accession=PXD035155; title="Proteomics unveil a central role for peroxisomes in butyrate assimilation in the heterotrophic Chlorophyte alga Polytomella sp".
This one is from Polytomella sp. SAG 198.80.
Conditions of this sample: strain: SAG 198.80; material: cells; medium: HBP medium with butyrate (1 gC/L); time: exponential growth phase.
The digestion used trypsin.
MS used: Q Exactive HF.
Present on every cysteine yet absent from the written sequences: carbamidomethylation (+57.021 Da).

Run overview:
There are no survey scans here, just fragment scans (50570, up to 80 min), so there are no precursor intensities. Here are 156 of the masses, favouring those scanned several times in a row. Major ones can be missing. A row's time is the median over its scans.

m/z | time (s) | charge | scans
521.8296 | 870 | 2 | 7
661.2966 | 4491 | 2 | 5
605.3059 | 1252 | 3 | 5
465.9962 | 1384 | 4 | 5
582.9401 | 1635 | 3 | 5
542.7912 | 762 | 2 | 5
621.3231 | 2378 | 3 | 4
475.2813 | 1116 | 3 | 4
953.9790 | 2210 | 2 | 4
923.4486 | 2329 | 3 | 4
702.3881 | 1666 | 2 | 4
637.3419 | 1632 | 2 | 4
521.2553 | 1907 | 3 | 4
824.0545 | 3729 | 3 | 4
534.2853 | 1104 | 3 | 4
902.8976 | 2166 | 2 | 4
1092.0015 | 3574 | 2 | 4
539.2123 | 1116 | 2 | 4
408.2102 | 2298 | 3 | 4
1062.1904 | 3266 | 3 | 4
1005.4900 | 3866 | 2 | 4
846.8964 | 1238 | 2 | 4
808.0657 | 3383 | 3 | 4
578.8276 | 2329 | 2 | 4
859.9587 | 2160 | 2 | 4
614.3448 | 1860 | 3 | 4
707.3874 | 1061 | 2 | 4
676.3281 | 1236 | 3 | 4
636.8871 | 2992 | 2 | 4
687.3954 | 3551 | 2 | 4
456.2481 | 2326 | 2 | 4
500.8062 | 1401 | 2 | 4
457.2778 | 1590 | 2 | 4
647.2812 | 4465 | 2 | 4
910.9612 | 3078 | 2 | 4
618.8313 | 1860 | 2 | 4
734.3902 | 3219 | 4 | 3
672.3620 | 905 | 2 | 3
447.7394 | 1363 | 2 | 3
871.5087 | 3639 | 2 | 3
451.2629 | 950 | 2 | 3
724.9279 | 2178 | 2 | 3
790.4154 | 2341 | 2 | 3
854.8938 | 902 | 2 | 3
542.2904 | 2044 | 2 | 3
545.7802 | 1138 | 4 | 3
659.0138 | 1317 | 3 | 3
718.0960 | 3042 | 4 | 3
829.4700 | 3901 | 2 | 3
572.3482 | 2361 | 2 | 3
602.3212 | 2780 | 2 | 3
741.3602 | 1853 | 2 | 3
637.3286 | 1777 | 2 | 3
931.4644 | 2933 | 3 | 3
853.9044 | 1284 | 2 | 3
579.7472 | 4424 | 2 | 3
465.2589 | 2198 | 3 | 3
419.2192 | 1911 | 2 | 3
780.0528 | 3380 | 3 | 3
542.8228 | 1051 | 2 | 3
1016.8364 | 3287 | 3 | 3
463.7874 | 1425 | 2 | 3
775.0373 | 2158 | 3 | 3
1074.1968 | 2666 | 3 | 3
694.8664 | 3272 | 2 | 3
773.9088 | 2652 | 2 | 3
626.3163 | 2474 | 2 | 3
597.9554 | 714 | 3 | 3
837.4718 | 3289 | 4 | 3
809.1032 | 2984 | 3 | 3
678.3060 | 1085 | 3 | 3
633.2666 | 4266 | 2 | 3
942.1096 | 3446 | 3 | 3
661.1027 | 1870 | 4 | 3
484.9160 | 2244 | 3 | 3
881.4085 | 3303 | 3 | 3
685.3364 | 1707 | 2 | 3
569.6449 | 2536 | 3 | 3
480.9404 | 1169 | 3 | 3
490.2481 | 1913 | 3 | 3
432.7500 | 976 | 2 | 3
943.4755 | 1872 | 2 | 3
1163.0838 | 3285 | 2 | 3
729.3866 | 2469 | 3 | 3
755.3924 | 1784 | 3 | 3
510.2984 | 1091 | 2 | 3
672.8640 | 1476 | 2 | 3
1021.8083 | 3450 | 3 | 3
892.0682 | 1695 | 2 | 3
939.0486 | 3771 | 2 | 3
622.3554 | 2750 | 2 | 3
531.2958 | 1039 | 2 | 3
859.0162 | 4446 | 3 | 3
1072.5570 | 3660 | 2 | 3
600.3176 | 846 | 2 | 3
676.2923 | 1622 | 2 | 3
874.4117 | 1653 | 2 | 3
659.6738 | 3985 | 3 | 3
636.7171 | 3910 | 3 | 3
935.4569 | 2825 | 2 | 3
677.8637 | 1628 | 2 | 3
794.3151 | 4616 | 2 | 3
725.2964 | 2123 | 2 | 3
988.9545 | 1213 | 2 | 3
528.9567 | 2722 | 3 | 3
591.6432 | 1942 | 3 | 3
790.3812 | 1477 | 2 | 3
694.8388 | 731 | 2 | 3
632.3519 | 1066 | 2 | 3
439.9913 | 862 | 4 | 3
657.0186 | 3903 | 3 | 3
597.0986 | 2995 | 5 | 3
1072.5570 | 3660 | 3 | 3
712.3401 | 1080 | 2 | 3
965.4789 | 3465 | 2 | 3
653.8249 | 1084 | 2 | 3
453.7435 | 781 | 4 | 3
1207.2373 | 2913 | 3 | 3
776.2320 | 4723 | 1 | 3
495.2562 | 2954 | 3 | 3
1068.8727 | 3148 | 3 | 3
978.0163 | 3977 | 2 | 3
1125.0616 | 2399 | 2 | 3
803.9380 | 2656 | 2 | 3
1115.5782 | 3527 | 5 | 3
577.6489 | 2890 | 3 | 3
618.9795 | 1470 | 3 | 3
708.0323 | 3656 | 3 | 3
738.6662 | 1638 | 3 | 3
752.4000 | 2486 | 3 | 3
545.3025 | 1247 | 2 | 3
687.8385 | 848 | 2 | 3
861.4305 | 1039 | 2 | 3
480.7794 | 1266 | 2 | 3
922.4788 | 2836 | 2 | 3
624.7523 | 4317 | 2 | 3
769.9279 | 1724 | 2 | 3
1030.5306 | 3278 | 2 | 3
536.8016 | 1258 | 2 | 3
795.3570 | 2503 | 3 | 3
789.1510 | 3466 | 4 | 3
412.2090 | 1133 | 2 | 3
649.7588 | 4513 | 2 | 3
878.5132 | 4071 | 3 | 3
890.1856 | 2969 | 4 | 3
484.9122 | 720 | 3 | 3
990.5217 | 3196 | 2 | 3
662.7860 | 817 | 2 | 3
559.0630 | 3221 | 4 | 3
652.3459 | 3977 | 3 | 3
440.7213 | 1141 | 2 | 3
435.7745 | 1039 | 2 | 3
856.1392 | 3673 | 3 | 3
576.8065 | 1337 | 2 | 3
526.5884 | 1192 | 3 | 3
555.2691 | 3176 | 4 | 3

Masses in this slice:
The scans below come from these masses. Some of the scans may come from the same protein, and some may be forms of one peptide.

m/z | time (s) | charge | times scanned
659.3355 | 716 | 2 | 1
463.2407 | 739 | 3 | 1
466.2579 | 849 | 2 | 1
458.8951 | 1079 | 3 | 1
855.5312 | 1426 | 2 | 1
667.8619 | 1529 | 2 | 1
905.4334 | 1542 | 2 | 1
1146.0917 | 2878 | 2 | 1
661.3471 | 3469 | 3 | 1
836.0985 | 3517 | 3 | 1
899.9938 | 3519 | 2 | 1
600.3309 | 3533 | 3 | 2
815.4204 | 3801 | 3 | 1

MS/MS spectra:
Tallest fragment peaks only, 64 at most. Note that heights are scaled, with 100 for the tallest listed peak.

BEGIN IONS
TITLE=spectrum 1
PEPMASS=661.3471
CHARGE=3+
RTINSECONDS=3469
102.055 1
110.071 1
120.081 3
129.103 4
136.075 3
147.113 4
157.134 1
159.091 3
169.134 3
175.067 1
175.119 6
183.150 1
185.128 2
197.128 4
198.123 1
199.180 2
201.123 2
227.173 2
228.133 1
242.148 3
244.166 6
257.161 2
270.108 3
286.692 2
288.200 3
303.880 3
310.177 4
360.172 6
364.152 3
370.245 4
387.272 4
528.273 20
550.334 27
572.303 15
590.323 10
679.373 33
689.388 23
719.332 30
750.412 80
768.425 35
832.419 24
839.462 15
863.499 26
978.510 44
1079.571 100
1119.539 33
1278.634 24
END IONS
First choice: KGLSADM(+15.99)LATDLAEYLVR - 0.99
Protein: argininosuccinate lyase (PPAR00522_LOCUS21119, A0A7S0VKC7, Polytomella parva)
Fragment assignments:
* 175.119 = y1+
* 387.272 = y3+
* 550.334 = y4+
* 679.373 = y5+
* 750.412 = y6+
* 863.499 = y7+
* 978.510 = y8+
* 1079.571 = y9+
* 572.303 = b6+
* 719.332 = b7+
* 360.172 = b7++
* 832.419 = b8+
* 1119.539 = b11+
* 257.161 = y2-NH3+
* 370.245 = y3-NH3+
* 768.425 = b8-CH4SO+
* 839.462 = b9-CH4SO+
* 157.134 = internal LA-CO
* 185.128 = internal LA
* 201.123 = internal LS
* 364.152 = internal AEY
* 102.055 = imm. E
* 136.075 = imm. Y

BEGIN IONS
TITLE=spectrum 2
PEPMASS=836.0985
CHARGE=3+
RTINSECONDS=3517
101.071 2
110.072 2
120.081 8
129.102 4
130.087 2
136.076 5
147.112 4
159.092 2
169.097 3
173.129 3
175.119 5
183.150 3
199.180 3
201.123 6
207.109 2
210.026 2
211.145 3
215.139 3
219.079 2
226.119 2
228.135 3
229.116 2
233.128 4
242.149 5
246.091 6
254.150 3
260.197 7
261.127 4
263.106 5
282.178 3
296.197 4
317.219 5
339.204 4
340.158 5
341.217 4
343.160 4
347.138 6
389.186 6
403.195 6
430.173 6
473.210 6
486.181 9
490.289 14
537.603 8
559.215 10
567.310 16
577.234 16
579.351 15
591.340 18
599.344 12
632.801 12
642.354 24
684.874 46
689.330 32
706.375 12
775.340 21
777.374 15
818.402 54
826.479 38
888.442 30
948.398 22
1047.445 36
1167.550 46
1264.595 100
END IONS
First choice: ISLADVAAM(+15.99)LQLPSADDAEYVVAK - 0.90
Protein: PCI domain-containing protein (PPAR00522_LOCUS6434, A0A7S0UV71, Polytomella parva)
Fragment assignments:
* 147.112 = y1+
* 317.219 = y3+
* 579.351 = y5+
* 1167.550 = y11+
* 1264.595 = y12+
* 632.801 = y12++
* 201.123 = b2+
* 599.344 = b6+
* 888.442 = b9+
* 129.102 = y1-H2O+
* 130.087 = y1-NH3+
* 296.197 = b3-H2O+
* 173.129 = a2+
* 242.149 = internal VAA
* 339.204 = internal QLP
* 389.186 = internal M(+15.99)LQ
* 486.181 = internal PSADD
* 101.071 = imm. Q
* 136.076 = imm. Y

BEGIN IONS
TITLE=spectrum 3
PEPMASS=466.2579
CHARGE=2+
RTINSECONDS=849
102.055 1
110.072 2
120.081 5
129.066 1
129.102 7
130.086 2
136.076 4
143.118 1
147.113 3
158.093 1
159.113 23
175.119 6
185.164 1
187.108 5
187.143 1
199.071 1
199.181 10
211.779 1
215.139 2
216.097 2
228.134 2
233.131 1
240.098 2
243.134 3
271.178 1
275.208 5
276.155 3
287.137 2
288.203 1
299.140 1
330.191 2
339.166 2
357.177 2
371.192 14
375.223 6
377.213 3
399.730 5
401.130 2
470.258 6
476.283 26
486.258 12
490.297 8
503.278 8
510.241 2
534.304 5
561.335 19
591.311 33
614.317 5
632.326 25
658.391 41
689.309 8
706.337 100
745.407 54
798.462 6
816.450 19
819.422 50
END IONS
First choice: SVLEQVEK - 0.98
Protein: argininosuccinate lyase (PPAR00522_LOCUS21119, A0A7S0VKC7, Polytomella parva)
Fragment assignments:
* 147.113 = y1+
* 276.155 = y2+
* 375.223 = y3+
* 503.278 = y4+
* 632.326 = y5+
* 745.407 = y6+
* 187.108 = b2+
* 129.102 = y1-H2O+
* 130.086 = y1-NH3+
* 486.258 = y4-NH3+
* 614.317 = y5-H2O+
* 159.113 = a2+
* 339.166 = internal EQV-H2O
* 357.177 = internal EQV
* 371.192 = internal LEQ
* 470.258 = internal VLEQ
* 102.055 = imm. E

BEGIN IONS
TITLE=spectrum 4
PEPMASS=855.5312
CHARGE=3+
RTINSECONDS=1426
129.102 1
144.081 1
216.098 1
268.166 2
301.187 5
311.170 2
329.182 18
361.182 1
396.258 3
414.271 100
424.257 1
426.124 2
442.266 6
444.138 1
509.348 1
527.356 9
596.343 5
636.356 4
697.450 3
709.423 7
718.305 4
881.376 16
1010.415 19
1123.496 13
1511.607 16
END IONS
First choice: no reliable match

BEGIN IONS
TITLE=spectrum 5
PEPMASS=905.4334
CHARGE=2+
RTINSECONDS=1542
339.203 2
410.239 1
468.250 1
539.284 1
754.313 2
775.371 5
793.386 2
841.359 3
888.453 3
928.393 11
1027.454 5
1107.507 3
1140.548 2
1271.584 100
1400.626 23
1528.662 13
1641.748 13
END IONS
First choice: APLQEPFVSSQQYCR - 0.99
Protein: PCI domain-containing protein (PPAR00522_LOCUS6434, A0A7S0UV71, Polytomella parva)
Fragment assignments:
* 841.359 = y6+
* 928.393 = y7+
* 1027.454 = y8+
* 1271.584 = y10+
* 1400.626 = y11+
* 1641.748 = y13+
* 410.239 = b4+
* 539.284 = b5+
* 339.203 = internal PLQ

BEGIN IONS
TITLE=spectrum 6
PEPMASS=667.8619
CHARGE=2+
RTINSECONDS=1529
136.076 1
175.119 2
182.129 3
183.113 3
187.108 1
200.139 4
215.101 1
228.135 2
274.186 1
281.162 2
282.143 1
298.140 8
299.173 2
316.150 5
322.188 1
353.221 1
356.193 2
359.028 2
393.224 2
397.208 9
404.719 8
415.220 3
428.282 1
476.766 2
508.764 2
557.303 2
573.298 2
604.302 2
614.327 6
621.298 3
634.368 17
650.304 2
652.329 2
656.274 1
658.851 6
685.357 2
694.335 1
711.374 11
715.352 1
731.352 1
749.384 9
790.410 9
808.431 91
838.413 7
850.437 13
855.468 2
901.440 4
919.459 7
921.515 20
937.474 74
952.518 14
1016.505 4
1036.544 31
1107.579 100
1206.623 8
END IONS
First choice: QVAVSTDQLAFR - 0.90
Protein: Uncharacterized protein (PPAR00522_LOCUS7321, A0A7S0YDV1, Polytomella parva)
Fragment assignments:
* 175.119 = y1+
* 322.188 = y2+
* 393.224 = y3+
* 634.368 = y5+
* 850.437 = y7+
* 937.474 = y8+
* 1036.544 = y9+
* 1107.579 = y10+
* 228.135 = b2+
* 299.173 = b3+
* 919.459 = y8-H2O+
* 281.162 = b3-H2O+
* 282.143 = b3-NH3+
* 200.139 = a2+
* 658.851 = parent-H2O++
* 187.108 = internal VS

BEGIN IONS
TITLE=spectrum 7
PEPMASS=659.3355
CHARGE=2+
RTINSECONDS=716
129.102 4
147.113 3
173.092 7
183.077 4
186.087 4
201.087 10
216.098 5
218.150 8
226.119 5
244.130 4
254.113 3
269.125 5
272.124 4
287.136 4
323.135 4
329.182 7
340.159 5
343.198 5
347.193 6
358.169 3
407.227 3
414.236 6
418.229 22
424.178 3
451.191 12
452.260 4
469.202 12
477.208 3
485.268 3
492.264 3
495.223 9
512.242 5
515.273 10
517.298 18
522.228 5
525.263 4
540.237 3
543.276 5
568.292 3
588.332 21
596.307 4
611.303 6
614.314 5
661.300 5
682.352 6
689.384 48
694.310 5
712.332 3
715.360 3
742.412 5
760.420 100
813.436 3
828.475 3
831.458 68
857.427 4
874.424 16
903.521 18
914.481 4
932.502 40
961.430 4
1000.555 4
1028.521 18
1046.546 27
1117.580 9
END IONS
First choice: EAANTAATAVAEAK - 0.99
Protein: Uncharacterized protein (PPAR00522_LOCUS7321, A0A7S0YDV1, Polytomella parva)
Fragment assignments:
* 147.113 = y1+
* 218.150 = y2+
* 347.193 = y3+
* 418.229 = y4+
* 517.298 = y5+
* 588.332 = y6+
* 689.384 = y7+
* 760.420 = y8+
* 831.458 = y9+
* 932.502 = y10+
* 1046.546 = y11+
* 1117.580 = y12+
* 201.087 = b2+
* 272.124 = b3+
* 129.102 = y1-H2O+
* 329.182 = y3-H2O+
* 742.412 = y8-H2O+
* 407.227 = y9-H2O++
* 183.077 = b2-H2O+
* 254.113 = b3-H2O+
* 469.202 = b5-H2O+
* 540.237 = b6-H2O+
* 712.332 = b8-H2O+
* 173.092 = a2+
* 244.130 = a3+
* 186.087 = internal AN
* 216.098 = internal NT
* 269.125 = internal ANT-H2O
* 287.136 = internal ANT
* 343.198 = internal ATAV
* 358.169 = internal AANT

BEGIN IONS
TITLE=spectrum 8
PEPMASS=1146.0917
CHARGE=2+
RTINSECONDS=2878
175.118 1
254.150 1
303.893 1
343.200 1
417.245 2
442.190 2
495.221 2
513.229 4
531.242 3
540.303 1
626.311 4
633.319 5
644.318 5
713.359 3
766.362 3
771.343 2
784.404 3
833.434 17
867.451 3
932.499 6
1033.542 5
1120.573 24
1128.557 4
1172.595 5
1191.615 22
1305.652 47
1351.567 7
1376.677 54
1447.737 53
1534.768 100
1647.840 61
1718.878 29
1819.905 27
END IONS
First choice: ISAAETALSAANASTVSLSEELR - 0.99
Protein: Uncharacterized protein (PPAR00522_LOCUS7321, A0A7S0YDV1, Polytomella parva)
Fragment assignments:
* 175.118 = y1+
* 417.245 = y3+
* 633.319 = y5+
* 833.434 = y7+
* 932.499 = y8+
* 1033.542 = y9+
* 1120.573 = y10+
* 1191.615 = y11+
* 1305.652 = y12+
* 1376.677 = y13+
* 1447.737 = y14+
* 1534.768 = y15+
* 1647.840 = y16+
* 1718.878 = y17+
* 1819.905 = y18+
* 343.200 = b4+
* 644.318 = b7+
* 254.150 = b3-H2O+
* 626.311 = b7-H2O+

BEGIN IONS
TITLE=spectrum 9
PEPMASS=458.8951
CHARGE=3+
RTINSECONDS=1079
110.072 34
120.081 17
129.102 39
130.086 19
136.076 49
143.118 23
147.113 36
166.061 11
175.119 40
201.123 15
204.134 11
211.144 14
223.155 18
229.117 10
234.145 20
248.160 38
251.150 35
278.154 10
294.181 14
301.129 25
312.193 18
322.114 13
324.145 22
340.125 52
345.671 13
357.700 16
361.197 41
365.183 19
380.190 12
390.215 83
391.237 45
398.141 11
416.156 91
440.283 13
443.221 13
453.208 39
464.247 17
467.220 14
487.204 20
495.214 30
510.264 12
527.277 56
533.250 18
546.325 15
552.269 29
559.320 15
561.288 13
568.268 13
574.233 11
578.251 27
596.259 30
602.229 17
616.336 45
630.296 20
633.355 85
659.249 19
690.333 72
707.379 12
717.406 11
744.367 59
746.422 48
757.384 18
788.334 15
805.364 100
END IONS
First choice: HLEDTYGPAPFK - 0.99
Protein: Uncharacterized protein (PPAR00522_LOCUS2278, A0A7S0UR26, Polytomella parva)
Fragment assignments:
* 147.113 = y1+
* 294.181 = y2+
* 391.237 = y3+
* 559.320 = y5+
* 616.336 = y6+
* 390.215 = y7++
* 251.150 = b2+
* 380.190 = b3+
* 495.214 = b4+
* 596.259 = b5+
* 129.102 = y1-H2O+
* 130.086 = y1-NH3+
* 578.251 = b5-H2O+
* 223.155 = a2+
* 467.220 = a4+
* 568.268 = a5+
* 110.072 = imm. H
* 120.081 = imm. F
* 136.076 = imm. Y

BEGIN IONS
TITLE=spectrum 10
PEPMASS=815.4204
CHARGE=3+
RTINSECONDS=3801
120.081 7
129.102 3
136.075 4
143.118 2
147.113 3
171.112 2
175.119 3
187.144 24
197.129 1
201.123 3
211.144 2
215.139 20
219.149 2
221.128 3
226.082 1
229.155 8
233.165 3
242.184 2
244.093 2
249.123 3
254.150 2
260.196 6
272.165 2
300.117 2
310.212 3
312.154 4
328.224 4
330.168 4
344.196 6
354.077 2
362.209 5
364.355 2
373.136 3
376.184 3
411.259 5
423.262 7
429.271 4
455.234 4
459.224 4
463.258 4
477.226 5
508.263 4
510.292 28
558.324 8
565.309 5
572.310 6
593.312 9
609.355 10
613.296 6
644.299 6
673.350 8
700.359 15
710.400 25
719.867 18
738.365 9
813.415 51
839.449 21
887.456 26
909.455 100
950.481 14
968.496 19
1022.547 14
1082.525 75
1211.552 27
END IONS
First choice: TLLTFLDTLNTENEETVSYLK - 0.99
Protein: PCI domain-containing protein (PPAR00522_LOCUS6434, A0A7S0UV71, Polytomella parva)
Fragment assignments:
* 147.113 = y1+
* 260.196 = y2+
* 423.262 = y3+
* 510.292 = y4+
* 609.355 = y5+
* 710.400 = y6+
* 839.449 = y7+
* 968.496 = y8+
* 1082.525 = y9+
* 215.139 = b2+
* 328.224 = b3+
* 429.271 = b4+
* 129.102 = y1-H2O+
* 242.184 = y2-H2O+
* 950.481 = y8-H2O+
* 197.129 = b2-H2O+
* 310.212 = b3-H2O+
* 411.259 = b4-H2O+
* 558.324 = b5-H2O+
* 187.144 = a2+
* 201.123 = internal TV
* 221.128 = internal TF-CO
* 226.082 = internal EN-H2O
* 244.093 = internal EN
* 249.123 = internal TF
* 312.154 = internal LDT-H2O
* 330.168 = internal LDT
* 344.196 = internal LTF-H2O
* 362.209 = internal LTF
* 373.136 = internal ENE
* 376.184 = internal FLD
* 463.258 = internal VSYL
* 120.081 = imm. F
* 136.075 = imm. Y

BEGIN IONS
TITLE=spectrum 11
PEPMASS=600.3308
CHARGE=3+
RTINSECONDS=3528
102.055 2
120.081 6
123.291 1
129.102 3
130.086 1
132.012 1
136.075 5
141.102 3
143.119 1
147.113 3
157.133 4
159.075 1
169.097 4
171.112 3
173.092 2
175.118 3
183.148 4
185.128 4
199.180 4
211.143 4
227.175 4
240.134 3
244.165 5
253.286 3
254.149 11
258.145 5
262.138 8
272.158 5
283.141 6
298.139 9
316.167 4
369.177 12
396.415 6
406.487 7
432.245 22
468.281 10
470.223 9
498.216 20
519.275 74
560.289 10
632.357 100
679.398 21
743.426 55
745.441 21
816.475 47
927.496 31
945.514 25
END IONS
First choice: ASILTPAEAEAIISGLDK - 0.99
Protein: argininosuccinate lyase (PPAR00522_LOCUS21119, A0A7S0VKC7, Polytomella parva)
Fragment assignments:
* 147.113 = y1+
* 262.138 = y2+
* 432.245 = y4+
* 519.275 = y5+
* 632.357 = y6+
* 745.441 = y7+
* 816.475 = y8+
* 945.514 = y9+
* 159.075 = b2+
* 272.158 = b3+
* 129.102 = y1-H2O+
* 130.086 = y1-NH3+
* 927.496 = y9-H2O+
* 254.149 = b3-H2O+
* 468.281 = b5-H2O+
* 244.165 = a3+
* 141.102 = internal PA-CO
* 157.133 = internal AI-CO
* 169.097 = internal PA
* 171.112 = internal GL
* 185.128 = internal AI
* 199.180 = internal IL-CO
* 227.175 = internal IL
* 240.134 = internal ISG-H2O
* 258.145 = internal ISG
* 298.139 = internal PAE
* 369.177 = internal PAEA
* 498.216 = internal PAEAE
* 102.055 = imm. E

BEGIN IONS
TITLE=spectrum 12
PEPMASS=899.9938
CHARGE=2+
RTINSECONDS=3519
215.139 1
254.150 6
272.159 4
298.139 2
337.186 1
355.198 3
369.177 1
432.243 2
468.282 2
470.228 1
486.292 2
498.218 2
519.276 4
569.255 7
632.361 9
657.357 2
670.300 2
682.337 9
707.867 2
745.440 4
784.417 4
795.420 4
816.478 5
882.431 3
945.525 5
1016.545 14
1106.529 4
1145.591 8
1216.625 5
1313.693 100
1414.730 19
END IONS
Same neutral mass as scan 11, in a different charge state and at about the same time. Shared peaks include scan 11's b3+, y4+, y5+, y6+, y7+, y8+ and y9+.
First choice: ASILTPAEAEAIISGLDK - 0.99
Protein: argininosuccinate lyase (PPAR00522_LOCUS21119, A0A7S0VKC7, Polytomella parva)
Fragment assignments:
* 432.243 = y4+
* 519.276 = y5+
* 632.361 = y6+
* 745.440 = y7+
* 816.478 = y8+
* 945.525 = y9+
* 1016.545 = y10+
* 1145.591 = y11+
* 1216.625 = y12+
* 1313.693 = y13+
* 657.357 = y13++
* 1414.730 = y14+
* 707.867 = y14++
* 272.159 = b3+
* 486.292 = b5+
* 254.150 = b3-H2O+
* 468.282 = b5-H2O+
* 215.139 = internal LT
* 298.139 = internal PAE
* 369.177 = internal PAEA
* 498.218 = internal PAEAE
* 569.255 = internal PAEAEA

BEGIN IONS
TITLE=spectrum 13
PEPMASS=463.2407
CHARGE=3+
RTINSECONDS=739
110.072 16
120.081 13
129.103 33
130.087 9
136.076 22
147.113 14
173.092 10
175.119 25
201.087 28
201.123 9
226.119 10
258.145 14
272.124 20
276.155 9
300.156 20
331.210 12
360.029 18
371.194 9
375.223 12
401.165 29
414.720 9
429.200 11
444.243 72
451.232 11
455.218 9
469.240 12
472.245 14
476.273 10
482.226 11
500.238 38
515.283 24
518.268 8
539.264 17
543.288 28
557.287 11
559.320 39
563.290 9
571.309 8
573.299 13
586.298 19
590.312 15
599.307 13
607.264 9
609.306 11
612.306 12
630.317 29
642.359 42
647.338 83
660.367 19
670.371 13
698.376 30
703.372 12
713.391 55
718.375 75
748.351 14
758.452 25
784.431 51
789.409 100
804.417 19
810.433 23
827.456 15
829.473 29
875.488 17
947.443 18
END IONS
First choice: no reliable match

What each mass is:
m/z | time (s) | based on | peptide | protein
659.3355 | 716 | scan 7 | EAANTAATAVAEAK | Uncharacterized protein (A0A7S0YDV1)
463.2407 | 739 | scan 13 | not assigned | -
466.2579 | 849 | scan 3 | SVLEQVEK | argininosuccinate lyase (A0A7S0VKC7)
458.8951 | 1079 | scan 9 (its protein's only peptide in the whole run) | HLEDTYGPAPFK | Uncharacterized protein (A0A7S0UR26) (rests on one peptide)
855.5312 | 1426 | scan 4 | not assigned | -
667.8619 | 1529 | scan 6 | QVAVSTDQLAFR | Uncharacterized protein (A0A7S0YDV1)
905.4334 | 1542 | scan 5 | APLQEPFVSSQQYCR | PCI domain-containing protein (A0A7S0UV71)
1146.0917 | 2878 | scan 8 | ISAAETALSAANASTVSLSEELR | Uncharacterized protein (A0A7S0YDV1)
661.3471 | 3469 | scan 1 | KGLSADM(+15.99)LATDLAEYLVR | argininosuccinate lyase (A0A7S0VKC7)
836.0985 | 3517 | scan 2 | ISLADVAAM(+15.99)LQLPSADDAEYVVAK | PCI domain-containing protein (A0A7S0UV71)
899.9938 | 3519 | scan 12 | ASILTPAEAEAIISGLDK | argininosuccinate lyase (A0A7S0VKC7)
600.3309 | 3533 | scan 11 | ASILTPAEAEAIISGLDK | argininosuccinate lyase (A0A7S0VKC7)
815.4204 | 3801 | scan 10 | TLLTFLDTLNTENEETVSYLK | PCI domain-containing protein (A0A7S0UV71)

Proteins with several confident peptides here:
- Scans 1, 3, 11 and 12: 3 peptides of argininosuccinate lyase (PPAR00522_LOCUS21119, A0A7S0VKC7, Polytomella parva). These scans cover residues 90-107, 401-418 and 486-493 of its 499 residues.
- Scans 2, 5 and 10: 3 peptides of PCI domain-containing protein (PPAR00522_LOCUS6434, A0A7S0UV71, Polytomella parva). These scans cover residues 69-89, 282-296 and 521-544 of its 633 residues.
- Scans 6, 7 and 8: 3 peptides of Uncharacterized protein (PPAR00522_LOCUS7321, A0A7S0YDV1, Polytomella parva). These scans cover residues 272-285, 418-429 and 438-460 of its 626 residues.